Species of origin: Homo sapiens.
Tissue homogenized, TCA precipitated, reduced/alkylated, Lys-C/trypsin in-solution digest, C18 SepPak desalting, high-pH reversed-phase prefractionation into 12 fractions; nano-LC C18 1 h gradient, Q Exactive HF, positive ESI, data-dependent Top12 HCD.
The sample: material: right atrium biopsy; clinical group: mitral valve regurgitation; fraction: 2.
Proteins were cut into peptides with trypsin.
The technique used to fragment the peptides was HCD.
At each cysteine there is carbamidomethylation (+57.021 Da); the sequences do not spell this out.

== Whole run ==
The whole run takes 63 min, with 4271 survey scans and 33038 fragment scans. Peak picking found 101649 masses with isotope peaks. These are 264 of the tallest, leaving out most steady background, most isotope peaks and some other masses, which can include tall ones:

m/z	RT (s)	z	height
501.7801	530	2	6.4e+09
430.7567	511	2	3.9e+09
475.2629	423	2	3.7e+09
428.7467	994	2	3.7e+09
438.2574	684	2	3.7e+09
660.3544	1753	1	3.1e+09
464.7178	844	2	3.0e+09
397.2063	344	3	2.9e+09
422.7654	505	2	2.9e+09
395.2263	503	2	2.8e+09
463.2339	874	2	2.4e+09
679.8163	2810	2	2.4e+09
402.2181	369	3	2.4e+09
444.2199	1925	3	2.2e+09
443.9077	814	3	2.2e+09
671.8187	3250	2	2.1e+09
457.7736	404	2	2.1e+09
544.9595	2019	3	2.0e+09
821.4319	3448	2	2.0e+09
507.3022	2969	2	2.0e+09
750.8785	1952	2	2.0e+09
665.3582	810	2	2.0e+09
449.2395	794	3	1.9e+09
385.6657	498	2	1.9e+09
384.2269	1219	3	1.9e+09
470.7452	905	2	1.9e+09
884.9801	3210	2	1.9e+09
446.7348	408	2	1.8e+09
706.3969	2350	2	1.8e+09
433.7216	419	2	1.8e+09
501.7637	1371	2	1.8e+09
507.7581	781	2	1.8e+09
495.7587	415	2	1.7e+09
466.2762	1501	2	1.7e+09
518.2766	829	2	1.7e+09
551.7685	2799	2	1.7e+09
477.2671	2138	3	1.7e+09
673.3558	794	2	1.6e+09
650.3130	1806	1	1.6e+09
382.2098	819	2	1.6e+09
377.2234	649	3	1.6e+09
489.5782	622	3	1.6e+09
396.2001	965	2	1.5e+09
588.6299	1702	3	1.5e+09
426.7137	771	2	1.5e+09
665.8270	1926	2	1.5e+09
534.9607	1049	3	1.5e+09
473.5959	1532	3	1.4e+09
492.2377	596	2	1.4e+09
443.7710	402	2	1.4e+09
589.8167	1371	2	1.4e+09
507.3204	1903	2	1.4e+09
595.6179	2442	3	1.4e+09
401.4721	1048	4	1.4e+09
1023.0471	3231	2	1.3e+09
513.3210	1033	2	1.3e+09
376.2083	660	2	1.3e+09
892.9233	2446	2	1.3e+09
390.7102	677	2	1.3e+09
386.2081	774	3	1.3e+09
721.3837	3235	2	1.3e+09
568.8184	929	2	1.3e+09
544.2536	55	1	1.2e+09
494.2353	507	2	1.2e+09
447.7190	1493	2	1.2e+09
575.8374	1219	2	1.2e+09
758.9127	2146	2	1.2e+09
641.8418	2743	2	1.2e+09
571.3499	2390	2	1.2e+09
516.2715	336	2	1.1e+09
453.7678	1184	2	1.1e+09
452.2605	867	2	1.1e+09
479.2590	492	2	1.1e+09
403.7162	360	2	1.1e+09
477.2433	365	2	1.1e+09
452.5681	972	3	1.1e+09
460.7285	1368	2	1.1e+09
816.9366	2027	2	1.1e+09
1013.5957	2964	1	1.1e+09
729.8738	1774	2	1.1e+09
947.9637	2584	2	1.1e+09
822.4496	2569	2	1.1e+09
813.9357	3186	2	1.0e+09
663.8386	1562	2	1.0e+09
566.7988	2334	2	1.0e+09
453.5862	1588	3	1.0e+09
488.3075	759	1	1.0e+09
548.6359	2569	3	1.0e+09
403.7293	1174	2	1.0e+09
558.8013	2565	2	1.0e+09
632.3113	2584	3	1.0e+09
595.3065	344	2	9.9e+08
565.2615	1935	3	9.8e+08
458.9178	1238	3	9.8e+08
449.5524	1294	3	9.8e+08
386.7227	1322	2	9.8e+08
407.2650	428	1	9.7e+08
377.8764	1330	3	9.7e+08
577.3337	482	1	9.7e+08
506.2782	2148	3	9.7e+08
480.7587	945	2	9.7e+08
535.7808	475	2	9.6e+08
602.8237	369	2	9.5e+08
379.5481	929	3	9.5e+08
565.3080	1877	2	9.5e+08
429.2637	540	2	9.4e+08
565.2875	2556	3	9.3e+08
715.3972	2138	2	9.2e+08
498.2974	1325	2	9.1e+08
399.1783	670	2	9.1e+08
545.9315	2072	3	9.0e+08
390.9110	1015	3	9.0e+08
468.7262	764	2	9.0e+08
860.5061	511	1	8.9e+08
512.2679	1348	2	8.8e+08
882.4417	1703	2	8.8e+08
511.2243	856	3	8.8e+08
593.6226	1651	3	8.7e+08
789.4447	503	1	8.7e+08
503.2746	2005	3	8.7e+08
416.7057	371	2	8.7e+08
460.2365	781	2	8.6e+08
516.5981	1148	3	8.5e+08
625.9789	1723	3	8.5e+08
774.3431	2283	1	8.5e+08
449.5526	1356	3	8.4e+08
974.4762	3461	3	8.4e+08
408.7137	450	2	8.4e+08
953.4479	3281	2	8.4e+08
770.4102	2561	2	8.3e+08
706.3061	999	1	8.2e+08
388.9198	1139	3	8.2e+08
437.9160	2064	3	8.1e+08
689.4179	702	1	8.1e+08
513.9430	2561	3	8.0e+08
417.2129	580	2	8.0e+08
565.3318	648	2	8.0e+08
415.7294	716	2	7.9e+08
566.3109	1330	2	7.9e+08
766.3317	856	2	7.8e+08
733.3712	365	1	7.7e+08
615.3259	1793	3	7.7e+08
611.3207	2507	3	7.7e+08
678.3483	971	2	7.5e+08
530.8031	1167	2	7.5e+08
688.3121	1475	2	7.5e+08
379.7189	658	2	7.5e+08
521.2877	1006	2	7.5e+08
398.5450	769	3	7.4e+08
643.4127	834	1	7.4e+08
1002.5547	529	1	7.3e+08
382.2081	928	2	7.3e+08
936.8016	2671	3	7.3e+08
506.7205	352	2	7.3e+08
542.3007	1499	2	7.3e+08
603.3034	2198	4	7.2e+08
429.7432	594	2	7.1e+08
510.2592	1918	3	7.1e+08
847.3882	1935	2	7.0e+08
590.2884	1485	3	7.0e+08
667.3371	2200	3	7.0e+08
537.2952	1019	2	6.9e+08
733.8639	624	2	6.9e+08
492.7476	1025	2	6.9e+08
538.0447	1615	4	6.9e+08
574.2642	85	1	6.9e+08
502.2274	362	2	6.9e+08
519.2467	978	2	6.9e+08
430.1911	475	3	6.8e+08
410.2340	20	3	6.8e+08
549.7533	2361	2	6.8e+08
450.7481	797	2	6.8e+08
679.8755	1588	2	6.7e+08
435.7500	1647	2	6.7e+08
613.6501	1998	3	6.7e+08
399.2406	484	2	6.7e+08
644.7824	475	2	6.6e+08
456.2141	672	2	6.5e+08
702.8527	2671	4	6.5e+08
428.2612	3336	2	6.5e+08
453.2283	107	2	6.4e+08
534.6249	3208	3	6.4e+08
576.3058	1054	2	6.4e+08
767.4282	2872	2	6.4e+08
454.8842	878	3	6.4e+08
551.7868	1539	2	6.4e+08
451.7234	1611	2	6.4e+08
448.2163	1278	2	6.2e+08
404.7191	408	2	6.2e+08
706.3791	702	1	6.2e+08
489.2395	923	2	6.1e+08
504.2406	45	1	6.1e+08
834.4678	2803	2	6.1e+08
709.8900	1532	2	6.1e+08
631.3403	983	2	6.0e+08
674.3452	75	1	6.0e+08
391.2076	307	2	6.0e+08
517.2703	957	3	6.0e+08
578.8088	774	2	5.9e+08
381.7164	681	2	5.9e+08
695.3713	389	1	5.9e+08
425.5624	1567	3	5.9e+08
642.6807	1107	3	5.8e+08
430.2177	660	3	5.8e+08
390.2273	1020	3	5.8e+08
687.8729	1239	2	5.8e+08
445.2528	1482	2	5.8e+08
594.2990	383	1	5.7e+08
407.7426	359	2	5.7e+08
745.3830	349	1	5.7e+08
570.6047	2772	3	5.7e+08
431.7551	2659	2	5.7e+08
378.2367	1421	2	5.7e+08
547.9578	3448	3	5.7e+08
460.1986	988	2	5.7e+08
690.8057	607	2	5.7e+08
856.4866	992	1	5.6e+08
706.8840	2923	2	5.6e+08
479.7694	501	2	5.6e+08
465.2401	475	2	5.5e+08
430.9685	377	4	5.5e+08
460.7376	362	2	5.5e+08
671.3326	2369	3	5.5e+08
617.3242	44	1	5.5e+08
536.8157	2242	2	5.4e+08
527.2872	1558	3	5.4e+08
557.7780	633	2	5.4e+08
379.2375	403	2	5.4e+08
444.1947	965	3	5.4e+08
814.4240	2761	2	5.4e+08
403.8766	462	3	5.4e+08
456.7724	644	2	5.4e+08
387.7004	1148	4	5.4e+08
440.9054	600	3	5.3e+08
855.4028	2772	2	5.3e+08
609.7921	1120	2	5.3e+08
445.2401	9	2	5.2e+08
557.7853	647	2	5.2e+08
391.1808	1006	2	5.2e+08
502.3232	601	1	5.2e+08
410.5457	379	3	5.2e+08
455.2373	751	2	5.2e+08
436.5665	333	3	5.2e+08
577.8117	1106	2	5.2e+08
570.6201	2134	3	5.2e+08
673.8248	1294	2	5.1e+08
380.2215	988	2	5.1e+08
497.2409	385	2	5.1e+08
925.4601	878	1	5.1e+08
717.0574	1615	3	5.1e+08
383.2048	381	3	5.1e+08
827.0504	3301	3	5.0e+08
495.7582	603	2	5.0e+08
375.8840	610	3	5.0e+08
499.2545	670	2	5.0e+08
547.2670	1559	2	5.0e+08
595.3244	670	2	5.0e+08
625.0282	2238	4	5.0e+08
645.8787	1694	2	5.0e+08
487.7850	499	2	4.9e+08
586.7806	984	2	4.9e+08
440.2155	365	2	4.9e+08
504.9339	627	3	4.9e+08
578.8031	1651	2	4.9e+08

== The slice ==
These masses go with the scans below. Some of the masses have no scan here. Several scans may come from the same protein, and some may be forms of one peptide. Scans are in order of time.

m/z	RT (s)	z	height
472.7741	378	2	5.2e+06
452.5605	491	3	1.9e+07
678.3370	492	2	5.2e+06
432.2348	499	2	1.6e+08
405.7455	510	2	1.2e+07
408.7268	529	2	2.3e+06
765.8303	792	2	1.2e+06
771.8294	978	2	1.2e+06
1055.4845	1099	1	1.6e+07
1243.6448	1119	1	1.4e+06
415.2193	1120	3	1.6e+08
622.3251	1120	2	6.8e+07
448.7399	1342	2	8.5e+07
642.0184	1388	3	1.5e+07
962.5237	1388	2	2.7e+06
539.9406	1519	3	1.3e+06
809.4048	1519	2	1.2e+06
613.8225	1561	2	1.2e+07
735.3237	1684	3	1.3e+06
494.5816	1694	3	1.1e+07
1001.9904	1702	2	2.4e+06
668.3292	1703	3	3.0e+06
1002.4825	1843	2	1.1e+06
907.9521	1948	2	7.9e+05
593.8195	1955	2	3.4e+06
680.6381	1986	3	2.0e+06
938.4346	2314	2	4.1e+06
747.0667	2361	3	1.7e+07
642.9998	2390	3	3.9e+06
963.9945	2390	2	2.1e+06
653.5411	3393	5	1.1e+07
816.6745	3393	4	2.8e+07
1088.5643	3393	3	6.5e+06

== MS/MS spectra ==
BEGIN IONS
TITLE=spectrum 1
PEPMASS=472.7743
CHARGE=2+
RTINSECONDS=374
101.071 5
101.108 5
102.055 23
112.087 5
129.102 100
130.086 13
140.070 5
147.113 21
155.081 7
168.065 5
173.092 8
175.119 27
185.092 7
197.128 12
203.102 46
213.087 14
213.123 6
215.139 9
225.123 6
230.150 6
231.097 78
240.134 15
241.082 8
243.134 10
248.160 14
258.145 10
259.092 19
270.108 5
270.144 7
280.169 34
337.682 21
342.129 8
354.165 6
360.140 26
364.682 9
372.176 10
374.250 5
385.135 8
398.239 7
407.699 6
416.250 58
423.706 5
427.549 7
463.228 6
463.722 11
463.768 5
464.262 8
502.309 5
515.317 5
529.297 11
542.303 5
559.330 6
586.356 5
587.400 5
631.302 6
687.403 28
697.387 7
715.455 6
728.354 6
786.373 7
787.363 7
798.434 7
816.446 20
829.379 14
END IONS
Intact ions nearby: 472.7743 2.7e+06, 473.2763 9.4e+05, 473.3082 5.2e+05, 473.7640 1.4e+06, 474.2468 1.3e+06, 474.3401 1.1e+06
Match: KETAVPATK (prob. 99%)
Source protein: Echinoderm microtubule-associated protein-like 1 (EML1, O00423)
Peak identities: a1 (101.108), Imm-E (102.055), y1-H2O (129.102), y1-NH3 (130.086), y1 (147.113), a2 (230.150), b2-H2O (240.134), y2 (248.160), b2 (258.145), int PAT (270.144), y4-H2O (398.239), y4 (416.250), parent-H2O²⁺ (463.768), parent-NH3²⁺ (464.262), y5 (515.317), b5 (529.297), y6 (586.356), y7 (687.403), b7 (697.387), b8 (798.434), y8 (816.446)

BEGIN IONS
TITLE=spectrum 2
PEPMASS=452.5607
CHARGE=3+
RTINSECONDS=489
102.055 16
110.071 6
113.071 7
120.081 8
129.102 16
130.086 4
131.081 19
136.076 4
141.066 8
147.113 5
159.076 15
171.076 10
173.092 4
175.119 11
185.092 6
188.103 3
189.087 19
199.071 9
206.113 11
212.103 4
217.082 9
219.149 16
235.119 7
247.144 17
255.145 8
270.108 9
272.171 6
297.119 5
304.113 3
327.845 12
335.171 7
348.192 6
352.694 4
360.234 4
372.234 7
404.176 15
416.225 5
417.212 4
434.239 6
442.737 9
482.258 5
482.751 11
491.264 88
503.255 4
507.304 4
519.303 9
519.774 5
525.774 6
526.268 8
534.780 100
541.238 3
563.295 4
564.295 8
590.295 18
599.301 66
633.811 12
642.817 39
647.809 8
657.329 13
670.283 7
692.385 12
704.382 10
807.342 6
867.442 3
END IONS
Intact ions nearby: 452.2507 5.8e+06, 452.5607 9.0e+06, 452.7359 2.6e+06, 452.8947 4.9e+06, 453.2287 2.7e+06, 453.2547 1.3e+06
Match: ASESPARGPSGSPR (prob. 99%)
Source protein: Cytoplasmic dynein 1 light intermediate chain 2 (DYNC1LI2, O43237)
Peak identities: Imm-E (102.055), a2 (131.081), b2-H2O (141.066), b2 (159.076), y1 (175.119), int SP (185.092), int SE-CO (189.087), int SE-H2O (199.071), int SE (217.082), y2-NH3 (255.145), b3-H2O (270.108), y2 (272.171), int SES (304.113), y4 (416.225), y9²⁺ (442.737), y10-H2O²⁺ (482.258), y10-NH3²⁺ (482.751), y10²⁺ (491.264), y5 (503.255), y11-H2O²⁺ (525.774), y11-NH3²⁺ (526.268), y11²⁺ (534.780), y12-H2O²⁺ (590.295), y12²⁺ (599.301), y13-H2O²⁺ (633.811), y13²⁺ (642.817), y7 (657.329), y9-NH3 (867.442)

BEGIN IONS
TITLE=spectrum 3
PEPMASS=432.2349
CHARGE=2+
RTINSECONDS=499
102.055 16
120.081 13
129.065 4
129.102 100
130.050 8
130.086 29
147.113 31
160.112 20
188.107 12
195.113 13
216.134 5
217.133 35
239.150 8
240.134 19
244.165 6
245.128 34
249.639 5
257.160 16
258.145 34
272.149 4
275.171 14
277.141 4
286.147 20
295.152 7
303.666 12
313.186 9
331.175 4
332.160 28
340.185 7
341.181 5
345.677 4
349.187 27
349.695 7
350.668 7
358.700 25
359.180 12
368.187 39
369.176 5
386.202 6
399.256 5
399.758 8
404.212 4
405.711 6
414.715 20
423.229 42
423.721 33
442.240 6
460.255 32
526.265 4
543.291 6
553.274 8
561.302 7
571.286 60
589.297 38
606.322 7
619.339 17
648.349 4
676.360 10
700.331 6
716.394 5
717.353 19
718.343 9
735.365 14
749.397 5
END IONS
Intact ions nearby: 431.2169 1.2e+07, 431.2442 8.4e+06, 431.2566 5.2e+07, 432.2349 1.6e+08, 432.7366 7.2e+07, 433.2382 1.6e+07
Match: KSEMLQK (prob. 45%); alternatively something unlisted (prob. 55%)
Source protein: FMR1 neighbor protein (FMR1NB, Q8N0W7), if the peptide is right
Peak identities: Imm-E (102.055), y1-H2O (129.102), y1-NH3 (130.086), y1 (147.113), b2 (216.134), int ML-CO (217.133), int ML (245.128), y2-H2O (257.160), y2-NH3 (258.145), y2 (275.171), b5-H2O²⁺ (286.147), b5²⁺ (295.152), b6-NH3²⁺ (350.668), b6²⁺ (359.180), y6²⁺ (368.187), parent-H2O²⁺ (423.229), parent-NH3²⁺ (423.721), a5 (561.302), b5-H2O (571.286), b5 (589.297), y5 (648.349), b6-NH3 (700.331), b6 (717.353), y6-NH3 (718.343), y6 (735.365)

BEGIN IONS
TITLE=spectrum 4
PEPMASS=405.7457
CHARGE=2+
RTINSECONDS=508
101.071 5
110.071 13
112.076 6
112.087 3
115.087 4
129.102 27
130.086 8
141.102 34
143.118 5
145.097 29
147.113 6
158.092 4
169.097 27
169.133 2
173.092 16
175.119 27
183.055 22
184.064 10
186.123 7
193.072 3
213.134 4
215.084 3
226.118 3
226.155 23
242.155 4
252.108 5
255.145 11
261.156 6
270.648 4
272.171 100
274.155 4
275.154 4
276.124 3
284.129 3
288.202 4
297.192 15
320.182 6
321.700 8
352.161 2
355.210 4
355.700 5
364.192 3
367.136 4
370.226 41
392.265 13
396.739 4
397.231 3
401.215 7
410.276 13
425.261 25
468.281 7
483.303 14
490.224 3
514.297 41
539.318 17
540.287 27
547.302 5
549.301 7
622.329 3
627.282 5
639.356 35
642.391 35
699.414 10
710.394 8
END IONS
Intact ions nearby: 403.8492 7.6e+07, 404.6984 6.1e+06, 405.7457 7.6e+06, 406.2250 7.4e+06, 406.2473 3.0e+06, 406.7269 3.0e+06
Match: KPALEPR (prob. 95%)
Source protein: Proteasome subunit beta type-10 (PSMB10, P40306)
Peak identities: Imm-R-NH3 (112.087), y1-NH3 (158.092), y1 (175.119), b2 (226.155), y2-NH3 (255.145), b5-H2O²⁺ (261.156), y2 (272.171), b3 (297.192), b4-H2O (392.265), parent-H2O²⁺ (396.739), parent-NH3²⁺ (397.231), y3 (401.215), b4 (410.276), y4 (514.297), b5 (539.318)

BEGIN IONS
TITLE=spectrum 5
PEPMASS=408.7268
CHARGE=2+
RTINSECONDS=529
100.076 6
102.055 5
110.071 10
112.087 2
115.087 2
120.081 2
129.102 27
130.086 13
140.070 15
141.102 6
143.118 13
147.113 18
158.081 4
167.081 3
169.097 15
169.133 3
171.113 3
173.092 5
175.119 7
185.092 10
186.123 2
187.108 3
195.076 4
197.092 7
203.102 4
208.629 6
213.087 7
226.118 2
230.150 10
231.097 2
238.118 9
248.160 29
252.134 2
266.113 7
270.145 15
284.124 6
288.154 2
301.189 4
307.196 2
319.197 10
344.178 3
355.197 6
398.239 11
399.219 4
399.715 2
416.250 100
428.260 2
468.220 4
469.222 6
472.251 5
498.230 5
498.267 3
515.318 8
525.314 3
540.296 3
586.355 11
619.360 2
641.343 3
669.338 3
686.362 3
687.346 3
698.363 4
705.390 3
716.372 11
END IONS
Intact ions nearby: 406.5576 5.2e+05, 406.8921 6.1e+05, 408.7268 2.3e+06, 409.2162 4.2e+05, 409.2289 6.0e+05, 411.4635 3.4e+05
Against scan 1, this peptide measures about 128.09 Da lighter. Shared peaks include scan 1's y1, y2, y4, y5 and y6.
Match: ETAVPATK (prob. 99%)
Source protein: Echinoderm microtubule-associated protein-like 1 (EML1, O00423)
Peak identities: a1 (102.055), y1-H2O (129.102), y1-NH3 (130.086), int PA-CO (141.102), int AV-CO (143.118), y1 (147.113), int PA (169.097), int AV (171.113), int TA (173.092), a2 (203.102), y4²⁺ (208.629), b2-H2O (213.087), y2-H2O (230.150), b2 (231.097), y2 (248.160), int PAT-H2O (252.134), int PAT (270.145), b3-H2O (284.124), y3-H2O (301.189), y3 (319.197), y4-H2O (398.239), y4-NH3 (399.219), y4 (416.250), y5 (515.318), y6 (586.355)

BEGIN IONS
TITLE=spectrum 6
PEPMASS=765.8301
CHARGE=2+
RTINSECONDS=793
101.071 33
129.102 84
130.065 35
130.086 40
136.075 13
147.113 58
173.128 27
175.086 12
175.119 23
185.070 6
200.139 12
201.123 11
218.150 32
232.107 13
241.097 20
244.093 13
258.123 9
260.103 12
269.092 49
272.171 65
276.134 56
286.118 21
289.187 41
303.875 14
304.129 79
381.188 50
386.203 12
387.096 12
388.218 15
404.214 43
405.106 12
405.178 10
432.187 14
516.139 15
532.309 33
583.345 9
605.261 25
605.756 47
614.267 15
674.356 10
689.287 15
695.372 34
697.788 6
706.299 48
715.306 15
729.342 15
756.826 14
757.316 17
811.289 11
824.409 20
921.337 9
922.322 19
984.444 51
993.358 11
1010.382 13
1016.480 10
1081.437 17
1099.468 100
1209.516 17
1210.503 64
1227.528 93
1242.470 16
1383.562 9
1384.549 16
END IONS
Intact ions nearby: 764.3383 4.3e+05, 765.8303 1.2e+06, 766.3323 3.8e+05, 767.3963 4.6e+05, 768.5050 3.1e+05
Match: TW(+15.99)QDCEYKDAAK (prob. 90%)
Source protein: Kininogen-1 (KNG1, P01042)
Peak identities: Imm-Q (101.071), y1-H2O (129.102), y1-NH3 (130.086), Imm-Y (136.075), y1 (147.113), y2-H2O (200.139), y2-NH3 (201.123), y2 (218.150), int QD (244.093), a2 (276.134), b2-H2O (286.118), y3 (289.187), b2 (304.129), y4-H2O (386.203), int DCE-H2O (387.096), y4 (404.214), int DCE (405.106), b3 (432.187), y5 (532.309), y10-H2O²⁺ (605.261), y10-NH3²⁺ (605.756), y10²⁺ (614.267), y6 (695.372), y11-H2O²⁺ (706.299), y11²⁺ (715.306), parent-H2O²⁺ (756.826), parent-NH3²⁺ (757.316), y7 (824.409), y8 (984.444), y9 (1099.468), y10-H2O (1209.516), y10-NH3 (1210.503), y10 (1227.528), b9 (1242.470), b11 (1384.549)

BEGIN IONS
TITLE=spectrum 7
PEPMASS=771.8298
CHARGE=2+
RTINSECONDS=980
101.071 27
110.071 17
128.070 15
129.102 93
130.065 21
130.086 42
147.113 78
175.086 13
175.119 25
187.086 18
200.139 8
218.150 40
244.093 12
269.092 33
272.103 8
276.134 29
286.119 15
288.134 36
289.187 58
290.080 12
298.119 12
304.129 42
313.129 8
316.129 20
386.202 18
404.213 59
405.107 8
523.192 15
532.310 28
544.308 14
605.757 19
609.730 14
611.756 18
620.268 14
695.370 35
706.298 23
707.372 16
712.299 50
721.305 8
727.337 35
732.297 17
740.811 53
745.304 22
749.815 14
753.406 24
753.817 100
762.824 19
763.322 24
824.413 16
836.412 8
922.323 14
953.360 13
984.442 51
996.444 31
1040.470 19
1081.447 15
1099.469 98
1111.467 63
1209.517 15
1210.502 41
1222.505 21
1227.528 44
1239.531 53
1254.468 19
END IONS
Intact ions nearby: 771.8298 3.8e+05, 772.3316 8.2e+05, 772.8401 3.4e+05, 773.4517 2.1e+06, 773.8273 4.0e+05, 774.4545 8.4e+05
Match: (+27.99)-TWQDCEYKDAAK (prob. 40%); alternatively something unlisted (prob. 60%)
Source protein: Kininogen-1 (KNG1, P01042), if the peptide is right
Peak identities: Imm-Q (101.071), y1-H2O (129.102), y1-NH3 (130.086), y1 (147.113), y2-H2O (200.139), y2 (218.150), int QD (244.093), a2 (288.134), y3 (289.187), int CE (290.080), b2-H2O (298.119), b2 (316.129), y4-H2O (386.202), y4 (404.213), int DCE (405.107), y5 (532.310), y10-NH3²⁺ (605.757), y6 (695.370), parent-H2O²⁺ (762.824), parent-NH3²⁺ (763.322), y7 (824.413), y8 (984.442), y9 (1099.469), y10-H2O (1209.517), y10-NH3 (1210.502), y10 (1227.528), b9 (1254.468)

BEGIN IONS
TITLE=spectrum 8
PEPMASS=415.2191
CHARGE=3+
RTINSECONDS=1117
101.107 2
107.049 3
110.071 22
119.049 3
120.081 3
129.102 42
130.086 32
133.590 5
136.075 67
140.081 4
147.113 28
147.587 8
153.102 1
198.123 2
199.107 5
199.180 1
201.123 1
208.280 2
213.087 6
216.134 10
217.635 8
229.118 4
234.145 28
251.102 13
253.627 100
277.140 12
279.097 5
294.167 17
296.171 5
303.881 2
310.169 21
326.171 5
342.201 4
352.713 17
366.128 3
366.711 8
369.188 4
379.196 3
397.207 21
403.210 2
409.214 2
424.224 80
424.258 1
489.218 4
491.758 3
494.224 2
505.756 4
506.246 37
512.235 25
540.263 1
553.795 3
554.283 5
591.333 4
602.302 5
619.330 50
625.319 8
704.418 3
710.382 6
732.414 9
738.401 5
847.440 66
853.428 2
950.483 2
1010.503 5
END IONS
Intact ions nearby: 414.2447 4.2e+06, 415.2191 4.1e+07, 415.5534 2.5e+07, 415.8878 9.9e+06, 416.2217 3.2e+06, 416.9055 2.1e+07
Match: HRPDLIDYSK (prob. 99%)
Source protein: Alpha-actinin-2 (ACTN2, P35609)
Peak identities: Imm-K (101.107), Imm-H (110.071), y1-H2O (129.102), y1-NH3 (130.086), Imm-Y (136.075), y1 (147.113), b2²⁺ (147.587), y3²⁺ (199.107), int DL-CO (201.123), int PD (213.087), y2-H2O (216.134), int DL (229.118), y2 (234.145), int YS (251.102), b4²⁺ (253.627), b2-NH3 (277.140), int DY (279.097), b2 (294.167), b5²⁺ (310.169), int PDL (326.171), int DLI (342.201), int DYS (366.128), b6²⁺ (366.711), int RPD (369.188), y3-H2O (379.196), y3 (397.207), parent-H2O³⁺ (409.214), b7²⁺ (424.224), b4-NH3 (489.218), y4-H2O (494.224), b8²⁺ (505.756), b4 (506.246), y4 (512.235), b9-H2O²⁺ (540.263), y9²⁺ (553.795), int PDLID (554.283), a5 (591.333), b5-NH3 (602.302), b5 (619.330), y5 (625.319), a6 (704.418), b6 (732.414), y6 (738.401), b7 (847.440), y7 (853.428), y8 (950.483), b8 (1010.503)

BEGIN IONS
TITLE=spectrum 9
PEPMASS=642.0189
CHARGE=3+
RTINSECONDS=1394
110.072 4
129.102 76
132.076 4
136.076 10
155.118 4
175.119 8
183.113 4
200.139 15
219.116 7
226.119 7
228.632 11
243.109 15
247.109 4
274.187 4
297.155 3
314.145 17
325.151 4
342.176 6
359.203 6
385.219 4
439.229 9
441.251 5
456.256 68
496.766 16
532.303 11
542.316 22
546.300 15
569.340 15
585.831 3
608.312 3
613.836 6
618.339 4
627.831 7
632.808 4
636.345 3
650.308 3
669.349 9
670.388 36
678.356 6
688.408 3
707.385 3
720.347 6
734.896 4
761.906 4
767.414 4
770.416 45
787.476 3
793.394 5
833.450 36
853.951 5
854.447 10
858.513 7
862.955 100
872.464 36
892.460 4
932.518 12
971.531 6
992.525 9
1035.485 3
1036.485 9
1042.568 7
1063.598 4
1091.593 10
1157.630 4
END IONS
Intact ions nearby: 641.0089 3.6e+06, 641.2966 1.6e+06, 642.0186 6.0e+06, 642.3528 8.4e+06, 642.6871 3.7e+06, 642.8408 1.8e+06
Match: AKGQPREPQVYTLPPSR (prob. 99%)
Source protein: Immunoglobulin gamma-1 heavy chain (P0DOX5) (or a close relative)
Peak identities: Imm-Y (136.076), y1 (175.119), b2-NH3 (183.113), b2 (200.139), int QP (226.119), y4²⁺ (228.632), y3-NH3 (342.176), y3 (359.203), b4 (385.219), y4-NH3 (439.229), y4 (456.256), b9²⁺ (496.766), b10²⁺ (546.300), y5 (569.340), int PREPQ (608.312), y16³⁺ (618.339), b11²⁺ (627.831), parent-NH3³⁺ (636.345), b12-H2O²⁺ (669.349), y6 (670.388), b12²⁺ (678.356), int PREPQV (707.385), b13²⁺ (734.896), y13-NH3²⁺ (761.906), b7 (767.414), y13²⁺ (770.416), y7 (833.450), y15-H2O²⁺ (853.951), y15-NH3²⁺ (854.447), y15²⁺ (862.955), y8 (932.518), b9 (992.525), y9-H2O (1042.568), a10 (1063.598), b10 (1091.593), y10 (1157.630)

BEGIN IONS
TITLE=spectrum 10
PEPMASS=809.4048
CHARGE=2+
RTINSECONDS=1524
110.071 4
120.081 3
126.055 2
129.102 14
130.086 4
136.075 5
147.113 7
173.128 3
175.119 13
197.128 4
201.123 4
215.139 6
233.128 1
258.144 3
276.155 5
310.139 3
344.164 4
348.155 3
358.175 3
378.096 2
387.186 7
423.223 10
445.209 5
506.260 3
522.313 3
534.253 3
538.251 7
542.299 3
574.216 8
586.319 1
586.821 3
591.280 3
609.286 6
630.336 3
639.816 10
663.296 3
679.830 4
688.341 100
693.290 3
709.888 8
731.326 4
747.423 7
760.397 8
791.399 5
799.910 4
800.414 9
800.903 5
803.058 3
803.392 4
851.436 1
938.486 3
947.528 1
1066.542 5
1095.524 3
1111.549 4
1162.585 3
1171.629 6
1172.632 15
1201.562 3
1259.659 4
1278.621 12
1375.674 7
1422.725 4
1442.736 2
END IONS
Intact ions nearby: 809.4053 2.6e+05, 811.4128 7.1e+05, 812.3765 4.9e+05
Match: ELPPDQAQYCIKR (prob. 98%)
Source protein: Alpha-actinin-2 (ACTN2, P35609)
Peak identities: Imm-Y (136.075), y1 (175.119), a2 (215.139), int PPD (310.139), int LPPD (423.223), b5-H2O (534.253), y10²⁺ (639.816), b6-NH3 (663.296), y11-NH3²⁺ (679.830), y11²⁺ (688.341), y7 (938.486), y8 (1066.542), y10 (1278.621), y11 (1375.674)

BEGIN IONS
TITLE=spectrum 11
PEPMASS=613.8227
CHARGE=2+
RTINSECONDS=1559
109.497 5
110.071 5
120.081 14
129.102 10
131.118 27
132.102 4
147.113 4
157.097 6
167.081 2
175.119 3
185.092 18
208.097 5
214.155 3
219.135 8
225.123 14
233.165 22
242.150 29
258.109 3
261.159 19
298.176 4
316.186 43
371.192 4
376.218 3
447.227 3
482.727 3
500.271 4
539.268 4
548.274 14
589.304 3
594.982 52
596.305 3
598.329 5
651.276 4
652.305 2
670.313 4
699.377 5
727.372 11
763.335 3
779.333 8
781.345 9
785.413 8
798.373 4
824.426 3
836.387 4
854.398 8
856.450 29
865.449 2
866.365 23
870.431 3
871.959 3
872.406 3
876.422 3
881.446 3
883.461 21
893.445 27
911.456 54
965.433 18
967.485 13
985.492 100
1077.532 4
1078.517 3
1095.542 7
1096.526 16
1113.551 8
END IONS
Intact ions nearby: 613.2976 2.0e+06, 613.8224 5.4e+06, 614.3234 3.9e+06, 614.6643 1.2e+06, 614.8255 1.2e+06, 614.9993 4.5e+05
Match: LQEAREPSPSL (prob. 99%)
Source protein: Intermembrane lipid transfer protein VPS13A (VPS13A, Q96RL7)
Peak identities: y1 (132.102), int PS-CO (157.097), int PS-H2O (167.081), int PS (185.092), a2 (214.155), y2 (219.135), b2-NH3 (225.123), b2 (242.150), int QE (258.109), y3-H2O (298.176), y3 (316.186), b3 (371.192), b8-H2O²⁺ (447.227), y5 (500.271), b10-H2O²⁺ (539.268), b10²⁺ (548.274), b5 (598.329), a6 (699.377), b6 (727.372), y7 (785.413), b7 (824.426), y8 (856.450), a8 (883.461), b8-H2O (893.445), b8 (911.456), y9-H2O (967.485), y9 (985.492), b10-H2O (1077.532), b10-NH3 (1078.517), b10 (1095.542), y10-NH3 (1096.526), y10 (1113.551)
Probably mixed in: LFVSGACDASAK, charge 2, m/z 613.30; its peaks: y1 (147.113), b2 (261.159), y4 (376.218), y6 (651.276), y8 (779.333), y9 (866.365), y10 (965.433)

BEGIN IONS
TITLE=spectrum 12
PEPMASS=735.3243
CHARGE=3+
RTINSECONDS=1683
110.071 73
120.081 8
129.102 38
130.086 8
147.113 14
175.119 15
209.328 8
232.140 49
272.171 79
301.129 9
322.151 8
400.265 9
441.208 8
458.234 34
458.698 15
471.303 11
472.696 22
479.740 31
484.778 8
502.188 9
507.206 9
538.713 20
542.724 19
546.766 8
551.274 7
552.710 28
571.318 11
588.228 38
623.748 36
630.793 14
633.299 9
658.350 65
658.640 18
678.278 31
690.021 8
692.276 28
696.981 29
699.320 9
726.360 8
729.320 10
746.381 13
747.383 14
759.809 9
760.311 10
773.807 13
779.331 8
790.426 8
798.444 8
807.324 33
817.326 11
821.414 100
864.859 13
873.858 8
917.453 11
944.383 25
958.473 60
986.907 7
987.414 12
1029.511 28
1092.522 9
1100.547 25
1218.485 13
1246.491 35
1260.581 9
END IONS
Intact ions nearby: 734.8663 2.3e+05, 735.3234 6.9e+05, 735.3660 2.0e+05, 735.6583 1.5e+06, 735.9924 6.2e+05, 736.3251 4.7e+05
Match: DDRDASFHCAAHYSLPEGR (prob. 99%)
Source protein: Basal cell adhesion molecule (BCAM, P50895)
Peak identities: Imm-H (110.071), Imm-F (120.081), y1 (175.119), y2 (232.140), int HY (301.129), y4-NH3 (441.208), y4 (458.234), b8²⁺ (472.696), y8²⁺ (479.740), b4 (502.188), b9²⁺ (552.710), y5 (571.318), b10²⁺ (588.228), b11²⁺ (623.748), y11²⁺ (630.793), y6 (658.350), y17³⁺ (658.640), b12²⁺ (692.276), y18³⁺ (696.981), y12²⁺ (699.320), parent-H2O³⁺ (729.320), b13²⁺ (773.807), a7 (779.331), b7 (807.324), b14²⁺ (817.326), y7 (821.414), b15-H2O²⁺ (864.859), b15²⁺ (873.858), b8 (944.383), y8 (958.473), b17²⁺ (986.907), b17²⁺ isotope (987.414), y9 (1029.511), y10 (1100.547), a11 (1218.485), b11 (1246.491), y11 (1260.581)

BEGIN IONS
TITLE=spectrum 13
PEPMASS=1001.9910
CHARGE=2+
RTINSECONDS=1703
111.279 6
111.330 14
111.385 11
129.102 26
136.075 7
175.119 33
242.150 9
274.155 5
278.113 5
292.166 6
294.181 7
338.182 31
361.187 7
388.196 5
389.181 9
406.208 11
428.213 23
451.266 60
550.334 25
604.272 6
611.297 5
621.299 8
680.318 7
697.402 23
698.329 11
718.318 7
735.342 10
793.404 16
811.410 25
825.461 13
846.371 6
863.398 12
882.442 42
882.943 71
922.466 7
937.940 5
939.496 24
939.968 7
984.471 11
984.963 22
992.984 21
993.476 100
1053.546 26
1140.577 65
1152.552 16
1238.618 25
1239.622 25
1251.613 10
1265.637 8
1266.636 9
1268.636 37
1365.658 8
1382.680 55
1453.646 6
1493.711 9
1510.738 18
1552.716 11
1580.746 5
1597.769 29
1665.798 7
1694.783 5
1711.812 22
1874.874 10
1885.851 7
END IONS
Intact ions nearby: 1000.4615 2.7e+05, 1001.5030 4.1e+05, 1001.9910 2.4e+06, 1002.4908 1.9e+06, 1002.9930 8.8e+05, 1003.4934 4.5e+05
Match: KYNSQNQSNNQFVLYR (prob. 99%)
Source protein: Kininogen-1 (KNG1, P01042)
Peak identities: Imm-Y (136.075), y1 (175.119), b2-H2O (274.155), int YN (278.113), b2 (292.166), y2 (338.182), b3-H2O (388.196), b3-NH3 (389.181), b3 (406.208), y3 (451.266), y4 (550.334), b5-NH3 (604.272), b5 (621.299), y5 (697.402), b6-NH3 (718.318), b6 (735.342), y6 (825.461), b7-NH3 (846.371), b7 (863.398), y15²⁺ (937.940), y7 (939.496), parent-H2O²⁺ (992.984), parent-NH3²⁺ (993.476), y8 (1053.546), y9 (1140.577), y10-NH3 (1251.613), y10 (1268.636), y11-NH3 (1365.658), y11 (1382.680), b12 (1453.646), y12-NH3 (1493.711), y12 (1510.738), b13 (1552.716), y13-NH3 (1580.746), y13 (1597.769), b14 (1665.798), y14-NH3 (1694.783), y14 (1711.812), y15 (1874.874)

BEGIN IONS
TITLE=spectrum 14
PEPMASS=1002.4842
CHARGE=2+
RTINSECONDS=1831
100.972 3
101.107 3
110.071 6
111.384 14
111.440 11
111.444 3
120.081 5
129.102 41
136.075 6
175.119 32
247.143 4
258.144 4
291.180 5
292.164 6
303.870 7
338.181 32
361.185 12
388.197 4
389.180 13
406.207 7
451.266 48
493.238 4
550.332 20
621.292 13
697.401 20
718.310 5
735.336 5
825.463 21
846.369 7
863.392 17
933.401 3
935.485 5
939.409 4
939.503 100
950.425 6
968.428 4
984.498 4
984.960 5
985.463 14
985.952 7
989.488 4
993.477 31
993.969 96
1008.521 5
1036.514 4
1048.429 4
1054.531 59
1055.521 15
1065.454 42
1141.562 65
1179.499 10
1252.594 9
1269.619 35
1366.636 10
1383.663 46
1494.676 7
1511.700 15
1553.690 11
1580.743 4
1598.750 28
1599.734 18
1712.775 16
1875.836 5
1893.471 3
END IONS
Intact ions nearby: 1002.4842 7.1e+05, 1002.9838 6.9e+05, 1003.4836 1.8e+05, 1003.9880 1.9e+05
Against scan 13, this peptide measures about 0.99 Da heavier. The peaks in common include that scan's b7, y1, y2, y3, y4, y5, y6 and y7. Moved by the same mass: that scan's b13 to 1553.690, y8 to 1054.531, y9 to 1141.562, y10 to 1269.619, y11 to 1383.663.
Match: KYNSQNQSN(+0.98)NQFVLYR (prob. 99%)
Source protein: Kininogen-1 (KNG1, P01042)
Peak identities: a1 (101.107), Imm-F (120.081), Imm-Y (136.075), y1 (175.119), int FV (247.143), b2 (292.164), y2 (338.181), b3-H2O (388.197), b3-NH3 (389.180), b3 (406.207), y3 (451.266), b4 (493.238), y4 (550.332), b5 (621.292), y5 (697.401), b6-NH3 (718.310), b6 (735.336), y6 (825.463), b7-NH3 (846.369), b7 (863.392), b8-NH3 (933.401), y7 (939.503), b8 (950.425), parent-H2O²⁺ (993.477), parent-NH3²⁺ (993.969), b9-NH3 (1048.429), y8 (1054.531), b9 (1065.454), y9 (1141.562), b10 (1179.499), y10-NH3 (1252.594), y10 (1269.619), y11-NH3 (1366.636), y11 (1383.663), y12-NH3 (1494.676), y12 (1511.700), b13 (1553.690), y13-H2O (1580.743), y13 (1598.750), y14 (1712.775), y15 (1875.836)

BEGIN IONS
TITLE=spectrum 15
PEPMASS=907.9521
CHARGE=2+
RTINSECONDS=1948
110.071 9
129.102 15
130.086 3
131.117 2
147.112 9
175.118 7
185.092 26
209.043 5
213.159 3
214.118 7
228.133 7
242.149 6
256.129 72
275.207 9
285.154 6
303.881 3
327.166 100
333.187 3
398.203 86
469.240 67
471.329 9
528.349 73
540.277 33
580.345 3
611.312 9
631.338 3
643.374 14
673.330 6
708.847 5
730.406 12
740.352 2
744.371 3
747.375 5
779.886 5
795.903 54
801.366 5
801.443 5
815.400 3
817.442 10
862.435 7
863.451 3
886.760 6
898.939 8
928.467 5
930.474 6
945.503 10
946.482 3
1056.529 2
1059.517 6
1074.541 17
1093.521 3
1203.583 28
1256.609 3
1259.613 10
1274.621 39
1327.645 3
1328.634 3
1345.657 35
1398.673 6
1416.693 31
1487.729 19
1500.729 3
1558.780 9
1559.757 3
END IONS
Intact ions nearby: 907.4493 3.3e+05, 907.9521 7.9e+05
Match: unassigned

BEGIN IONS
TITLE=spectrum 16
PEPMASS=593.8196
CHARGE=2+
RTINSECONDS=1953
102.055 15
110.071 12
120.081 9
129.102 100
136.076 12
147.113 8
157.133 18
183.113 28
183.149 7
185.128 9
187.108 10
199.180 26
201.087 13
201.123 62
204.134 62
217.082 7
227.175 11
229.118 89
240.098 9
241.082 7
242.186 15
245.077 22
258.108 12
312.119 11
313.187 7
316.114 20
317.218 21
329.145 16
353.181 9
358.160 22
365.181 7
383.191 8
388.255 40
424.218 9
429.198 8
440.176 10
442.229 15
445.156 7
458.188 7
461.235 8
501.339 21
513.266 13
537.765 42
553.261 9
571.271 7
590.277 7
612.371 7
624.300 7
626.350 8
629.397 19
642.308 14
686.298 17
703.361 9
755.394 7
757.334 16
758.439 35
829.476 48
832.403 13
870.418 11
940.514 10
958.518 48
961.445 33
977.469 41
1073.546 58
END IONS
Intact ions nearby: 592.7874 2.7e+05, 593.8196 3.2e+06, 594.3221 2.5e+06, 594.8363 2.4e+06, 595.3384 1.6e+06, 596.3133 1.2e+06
Match: LDEAEPLKSGK (prob. 99%)
Source protein: Zinc finger protein 407 (ZNF407, Q9C0G0)
Peak identities: Imm-E (102.055), y1-H2O (129.102), y1 (147.113), y2-NH3 (187.108), a2 (201.123), y2 (204.134), b2 (229.118), int DEA (316.114), b3 (358.160), b4 (429.198), int DEAE (445.156), y6-NH3 (612.371), y6 (629.397), y7 (758.439), y8 (829.476), y9-H2O (940.514), y9 (958.518), y10 (1073.546)

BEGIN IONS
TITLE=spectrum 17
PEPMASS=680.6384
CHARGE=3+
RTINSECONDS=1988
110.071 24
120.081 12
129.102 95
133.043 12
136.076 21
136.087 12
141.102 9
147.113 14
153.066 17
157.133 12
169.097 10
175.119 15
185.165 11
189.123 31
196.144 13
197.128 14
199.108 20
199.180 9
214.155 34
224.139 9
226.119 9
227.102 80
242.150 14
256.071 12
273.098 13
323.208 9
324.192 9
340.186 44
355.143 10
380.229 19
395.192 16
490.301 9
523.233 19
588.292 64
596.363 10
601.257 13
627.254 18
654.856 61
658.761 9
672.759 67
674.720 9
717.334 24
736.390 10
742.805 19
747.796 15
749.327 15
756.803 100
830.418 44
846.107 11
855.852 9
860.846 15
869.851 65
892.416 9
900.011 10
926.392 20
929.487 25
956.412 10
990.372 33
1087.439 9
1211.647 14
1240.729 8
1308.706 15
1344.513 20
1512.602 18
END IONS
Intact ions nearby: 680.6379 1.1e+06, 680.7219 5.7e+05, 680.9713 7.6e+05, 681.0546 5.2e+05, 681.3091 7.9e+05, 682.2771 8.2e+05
Match: SCDKTHTCPPCPAPELLG (prob. 90%)
Source protein: Immunoglobulin gamma-1 heavy chain (P0DOX5) (or a close relative)
Peak identities: Imm-H (110.071), Imm-C(cam) (133.043), y2 (189.123), int PEL (340.186), int CPP (355.143), int PAPE (395.192), int PPCPA (523.233), b11²⁺ (672.759), b13-H2O²⁺ (747.796), b13²⁺ (756.803), b15-H2O²⁺ (860.846), b15²⁺ (869.851), b16²⁺ (926.392), b8 (990.372), b11 (1344.513), b13 (1512.602)

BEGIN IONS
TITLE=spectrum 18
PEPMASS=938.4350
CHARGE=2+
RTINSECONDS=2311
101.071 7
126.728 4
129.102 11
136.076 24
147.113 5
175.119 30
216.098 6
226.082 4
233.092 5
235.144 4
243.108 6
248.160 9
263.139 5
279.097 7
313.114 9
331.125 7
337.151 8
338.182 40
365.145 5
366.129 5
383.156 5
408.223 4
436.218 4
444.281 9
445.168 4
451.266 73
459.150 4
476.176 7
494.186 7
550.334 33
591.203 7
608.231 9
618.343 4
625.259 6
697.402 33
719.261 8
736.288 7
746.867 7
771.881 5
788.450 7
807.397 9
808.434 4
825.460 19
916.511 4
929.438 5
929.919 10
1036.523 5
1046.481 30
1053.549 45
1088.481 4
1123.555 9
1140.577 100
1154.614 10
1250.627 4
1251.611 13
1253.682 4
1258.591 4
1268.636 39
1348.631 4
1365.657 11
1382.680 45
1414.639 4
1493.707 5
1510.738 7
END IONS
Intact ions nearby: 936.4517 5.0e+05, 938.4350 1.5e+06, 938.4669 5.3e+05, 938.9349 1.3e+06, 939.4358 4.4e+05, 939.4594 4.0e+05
Against scan 14, the neutral mass is about 128.10 Da lighter. Shared peaks include scan 14's y1, y2, y3, y4, y5 and y6.
Match: YN(+0.98)SQNQSNNQFVLYR (prob. 99%)
Source protein: Kininogen-1 (KNG1, P01042)
Peak identities: Imm-Q (101.071), Imm-Y (136.076), y1 (175.119), int SQ (216.098), int QN (243.108), b2 (279.097), int N(+0.98)SQ-H2O (313.114), int N(+0.98)SQ (331.125), y2 (338.182), b3 (366.129), int N(+0.98)SQN (445.168), y3 (451.266), b4-H2O (476.176), b4 (494.186), y4 (550.334), b5-NH3 (591.203), b5 (608.231), y5 (697.402), b6-NH3 (719.261), b6 (736.288), y12-H2O²⁺ (746.867), y6-NH3 (808.434), y6 (825.460), parent-NH3²⁺ (929.919), y8-NH3 (1036.523), y8 (1053.549), y9-NH3 (1123.555), y9 (1140.577), y10-H2O (1250.627), y10-NH3 (1251.611), y10 (1268.636), y11-NH3 (1365.657), y11 (1382.680), y12-NH3 (1493.707), y12 (1510.738)

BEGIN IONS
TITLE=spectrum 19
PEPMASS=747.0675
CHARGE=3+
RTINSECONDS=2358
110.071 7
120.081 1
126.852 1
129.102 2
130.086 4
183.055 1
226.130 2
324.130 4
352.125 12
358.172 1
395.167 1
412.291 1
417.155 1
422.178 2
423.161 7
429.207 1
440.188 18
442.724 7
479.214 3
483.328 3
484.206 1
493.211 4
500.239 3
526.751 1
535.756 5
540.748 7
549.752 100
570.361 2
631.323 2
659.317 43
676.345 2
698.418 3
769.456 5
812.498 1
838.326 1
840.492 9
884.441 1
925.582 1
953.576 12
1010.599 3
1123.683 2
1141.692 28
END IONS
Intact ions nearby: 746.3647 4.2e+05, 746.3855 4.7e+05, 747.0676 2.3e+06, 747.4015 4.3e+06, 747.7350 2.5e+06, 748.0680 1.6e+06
Match: none found

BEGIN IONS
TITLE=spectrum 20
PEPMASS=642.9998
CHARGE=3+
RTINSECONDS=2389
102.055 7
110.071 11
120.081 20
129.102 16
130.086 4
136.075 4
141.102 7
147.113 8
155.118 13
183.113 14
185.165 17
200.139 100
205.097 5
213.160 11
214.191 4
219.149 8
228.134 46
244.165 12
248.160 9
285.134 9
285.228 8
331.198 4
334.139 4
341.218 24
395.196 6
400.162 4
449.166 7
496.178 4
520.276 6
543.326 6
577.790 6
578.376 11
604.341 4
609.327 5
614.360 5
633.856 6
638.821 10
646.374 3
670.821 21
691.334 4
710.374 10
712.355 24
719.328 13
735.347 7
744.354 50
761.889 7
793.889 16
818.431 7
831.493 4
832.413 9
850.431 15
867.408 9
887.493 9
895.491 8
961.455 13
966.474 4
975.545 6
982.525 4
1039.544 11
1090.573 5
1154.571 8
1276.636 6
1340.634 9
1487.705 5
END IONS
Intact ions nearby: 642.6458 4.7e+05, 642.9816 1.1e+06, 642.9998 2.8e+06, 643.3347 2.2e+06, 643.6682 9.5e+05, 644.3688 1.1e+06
Match: NILVFGEDGSGKTTLM(+15.99)TK (prob. 99%)
Source protein: Cytoplasmic dynein 1 light intermediate chain 2 (DYNC1LI2, O43237)
Peak identities: Imm-E (102.055), Imm-F (120.081), y1-H2O (129.102), y1-NH3 (130.086), y1 (147.113), int LV-CO (185.165), a2 (200.139), int FG (205.097), int LV (213.160), b2 (228.134), y2 (248.160), y3-CH4SO (331.198), int FGE (334.139), b3 (341.218), y3 (395.196), int FGED (449.166), y10²⁺ (520.276), y11²⁺ (577.790), y5 (609.327), y13-CH4SO²⁺ (638.821), y6-CH4SO (646.374), y13²⁺ (670.821), y6 (710.374), y14-CH4SO²⁺ (712.355), y14-H2O²⁺ (735.347), y14²⁺ (744.354), y15-CH4SO²⁺ (761.889), y15²⁺ (793.889), y16-CH4SO²⁺ (818.431), y8-CH4SO (831.493), y16²⁺ (850.431), y8 (895.491), y10-CH4SO (975.545), y9 (982.525), y10 (1039.544), y11-CH4SO (1090.573), y11 (1154.571), y13-CH4SO (1276.636), y13 (1340.634), y14 (1487.705)

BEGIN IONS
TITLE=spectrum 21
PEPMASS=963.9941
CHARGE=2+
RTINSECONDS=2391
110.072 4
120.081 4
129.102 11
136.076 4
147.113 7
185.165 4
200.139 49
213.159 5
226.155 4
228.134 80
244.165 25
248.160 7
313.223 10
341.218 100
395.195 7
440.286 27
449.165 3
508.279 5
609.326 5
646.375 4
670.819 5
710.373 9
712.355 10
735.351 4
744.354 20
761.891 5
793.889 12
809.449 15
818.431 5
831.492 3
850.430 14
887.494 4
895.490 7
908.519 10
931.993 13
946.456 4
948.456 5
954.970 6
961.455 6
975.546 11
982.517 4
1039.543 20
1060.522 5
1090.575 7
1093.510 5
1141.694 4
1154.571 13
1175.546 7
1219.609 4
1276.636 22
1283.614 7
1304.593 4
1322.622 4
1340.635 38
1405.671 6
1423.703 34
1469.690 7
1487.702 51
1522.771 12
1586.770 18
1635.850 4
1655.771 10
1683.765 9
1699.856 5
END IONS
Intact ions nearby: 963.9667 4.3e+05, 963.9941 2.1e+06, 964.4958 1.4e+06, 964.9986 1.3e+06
Same neutral mass as scan 20, in a different charge state and at about the same time. Shared peaks include scan 20's y10, y11, y13, y13²⁺, y14, y14²⁺, y15²⁺ and y16²⁺.
Match: NILVFGEDGSGKTTLM(+15.99)TK (prob. 99%)
Source protein: Cytoplasmic dynein 1 light intermediate chain 2 (DYNC1LI2, O43237)
Peak identities: Imm-F (120.081), y1-H2O (129.102), y1 (147.113), int LV-CO (185.165), a2 (200.139), int LV (213.159), b2 (228.134), y2 (248.160), a3 (313.223), b3 (341.218), y3 (395.195), b4 (440.286), int FGED (449.165), y4 (508.279), y5 (609.326), y6-CH4SO (646.375), y13²⁺ (670.819), y6 (710.373), y14-CH4SO²⁺ (712.355), y14-H2O²⁺ (735.351), y14²⁺ (744.354), y15-CH4SO²⁺ (761.891), y15²⁺ (793.889), y16-CH4SO²⁺ (818.431), y8-CH4SO (831.492), y16²⁺ (850.430), y8 (895.490), parent-CH4SO²⁺ (931.993), y10-CH4SO (975.546), y9 (982.517), y10 (1039.543), y11-CH4SO (1090.575), y11 (1154.571), y12-CH4SO (1219.609), y13-CH4SO (1276.636), y12 (1283.614), y13-H2O (1322.622), y13 (1340.635), y14-CH4SO (1423.703), y14-H2O (1469.690), y14 (1487.702), y15-CH4SO (1522.771), y15 (1586.770), y16-CH4SO (1635.850), y16 (1699.856)

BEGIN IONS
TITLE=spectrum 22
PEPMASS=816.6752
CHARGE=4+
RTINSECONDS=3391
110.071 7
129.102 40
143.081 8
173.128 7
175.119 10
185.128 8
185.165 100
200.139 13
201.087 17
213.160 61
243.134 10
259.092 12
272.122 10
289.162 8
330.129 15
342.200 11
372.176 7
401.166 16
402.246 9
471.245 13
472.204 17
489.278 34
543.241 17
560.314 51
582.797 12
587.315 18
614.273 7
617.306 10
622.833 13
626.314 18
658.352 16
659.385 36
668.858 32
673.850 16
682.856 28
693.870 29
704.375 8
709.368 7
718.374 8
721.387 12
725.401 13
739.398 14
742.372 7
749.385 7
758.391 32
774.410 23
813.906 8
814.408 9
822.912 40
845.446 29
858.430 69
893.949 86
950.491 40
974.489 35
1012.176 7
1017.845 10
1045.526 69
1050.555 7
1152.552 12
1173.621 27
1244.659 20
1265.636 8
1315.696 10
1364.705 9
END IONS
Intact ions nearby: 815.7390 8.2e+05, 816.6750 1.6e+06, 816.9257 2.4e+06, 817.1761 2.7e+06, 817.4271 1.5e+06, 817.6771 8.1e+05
Match: VLEELHKAEDSLLAAEEAAAKAEADVASLNR (prob. 99%)
Source protein: Isoform 6 of Tropomyosin alpha-1 chain (TPM1, P09493-6)
Peak identities: Imm-H (110.071), int AA (143.081), y1 (175.119), int LA (185.128), a2 (185.165), int KA (200.139), int AE (201.087), b2 (213.160), int LE (243.134), int EE (259.092), int AAE (272.122), y2 (289.162), int AEE (330.129), b3 (342.200), int LEE (372.176), int AAEE (401.166), y3 (402.246), b4 (471.245), y4 (489.278), y5 (560.314), b10²⁺ (582.797), y11²⁺ (587.315), b11-H2O²⁺ (617.306), y12²⁺ (622.833), b11²⁺ (626.314), y13²⁺ (658.352), y6 (659.385), b12-H2O²⁺ (673.850), b12²⁺ (682.856), y14²⁺ (693.870), b6 (721.387), b13²⁺ (739.398), y15-H2O²⁺ (749.385), y15²⁺ (758.391), y7 (774.410), y16-H2O²⁺ (813.906), y16-H2O²⁺ isotope (814.408), y16²⁺ (822.912), y8 (845.446), y17²⁺ (858.430), y18²⁺ (893.949), y19²⁺ (950.491), y9 (974.489), y29³⁺ (1017.845), y10 (1045.526), y21²⁺ (1050.555), y11 (1173.621), y12 (1244.659), y13 (1315.696), b12 (1364.705)

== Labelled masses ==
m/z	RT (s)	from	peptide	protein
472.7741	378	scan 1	KETAVPATK	EML1
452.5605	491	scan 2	ASESPARGPSGSPR	DYNC1LI2
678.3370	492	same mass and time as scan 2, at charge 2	ASESPARGPSGSPR	DYNC1LI2
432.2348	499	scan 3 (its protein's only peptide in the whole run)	KSEMLQK (only a guess)	FMR1NB, if the peptide is right (rests on one peptide)
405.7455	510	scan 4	KPALEPR	PSMB10
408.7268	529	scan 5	ETAVPATK	EML1
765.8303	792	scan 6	TW(+15.99)QDCEYKDAAK	KNG1
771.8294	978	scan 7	(+27.99)-TWQDCEYKDAAK (only a guess)	KNG1, if the peptide is right
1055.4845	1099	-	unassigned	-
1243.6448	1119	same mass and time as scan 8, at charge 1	HRPDLIDYSK	ACTN2
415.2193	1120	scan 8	HRPDLIDYSK	ACTN2
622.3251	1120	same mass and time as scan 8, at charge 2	HRPDLIDYSK	ACTN2
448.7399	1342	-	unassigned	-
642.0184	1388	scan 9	AKGQPREPQVYTLPPSR	Immunoglobulin gamma-1 heavy chain (P0DOX5) (or a close relative)
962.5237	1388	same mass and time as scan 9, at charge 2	AKGQPREPQVYTLPPSR	Immunoglobulin gamma-1 heavy chain (P0DOX5) (or a close relative)
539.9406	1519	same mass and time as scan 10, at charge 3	ELPPDQAQYCIKR	ACTN2
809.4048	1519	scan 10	ELPPDQAQYCIKR	ACTN2
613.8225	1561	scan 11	LQEAREPSPSL	VPS13A
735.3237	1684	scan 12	DDRDASFHCAAHYSLPEGR	BCAM
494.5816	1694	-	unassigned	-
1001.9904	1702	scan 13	KYNSQNQSNNQFVLYR	KNG1
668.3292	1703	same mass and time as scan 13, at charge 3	KYNSQNQSNNQFVLYR	KNG1
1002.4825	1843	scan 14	KYNSQNQSN(+0.98)NQFVLYR	KNG1
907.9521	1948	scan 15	unassigned	-
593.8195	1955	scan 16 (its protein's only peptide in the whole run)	LDEAEPLKSGK	ZNF407 (rests on one peptide)
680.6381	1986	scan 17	SCDKTHTCPPCPAPELLG	Immunoglobulin gamma-1 heavy chain (P0DOX5) (or a close relative)
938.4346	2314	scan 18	YN(+0.98)SQNQSNNQFVLYR	KNG1
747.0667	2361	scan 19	unassigned	-
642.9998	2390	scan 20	NILVFGEDGSGKTTLM(+15.99)TK	DYNC1LI2
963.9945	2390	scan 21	NILVFGEDGSGKTTLM(+15.99)TK	DYNC1LI2
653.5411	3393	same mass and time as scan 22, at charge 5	VLEELHKAEDSLLAAEEAAAKAEADVASLNR	TPM1
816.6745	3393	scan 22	VLEELHKAEDSLLAAEEAAAKAEADVASLNR	TPM1
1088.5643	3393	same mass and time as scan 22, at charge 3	VLEELHKAEDSLLAAEEAAAKAEADVASLNR	TPM1

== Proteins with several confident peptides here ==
- Scans 1 and 5: 2 peptides of Echinoderm microtubule-associated protein-like 1 (EML1, O00423). These scans cover residues 119-127 of its 815 residues.
- Scans 2, 20 and 21: 2 peptides of Cytoplasmic dynein 1 light intermediate chain 2 (DYNC1LI2, O43237). These scans cover residues 56-73 and 380-393 of its 492 residues.
- Scans 6, 13, 14 and 18: 3 peptides of Kininogen-1 (KNG1, P01042). These scans cover residues 43-58 and 90-101 of its 644 residues. Scan 7 may belong here too.
- Scans 8 and 10: 2 peptides of Alpha-actinin-2 (ACTN2, P35609). These scans cover residues 193-202 and 853-865 of its 894 residues.
- Scans 9 and 17: 2 peptides of Immunoglobulin gamma-1 heavy chain (P0DOX5). These scans cover residues 221-238 and 341-357 of its 449 residues. Each could also come from a close relative.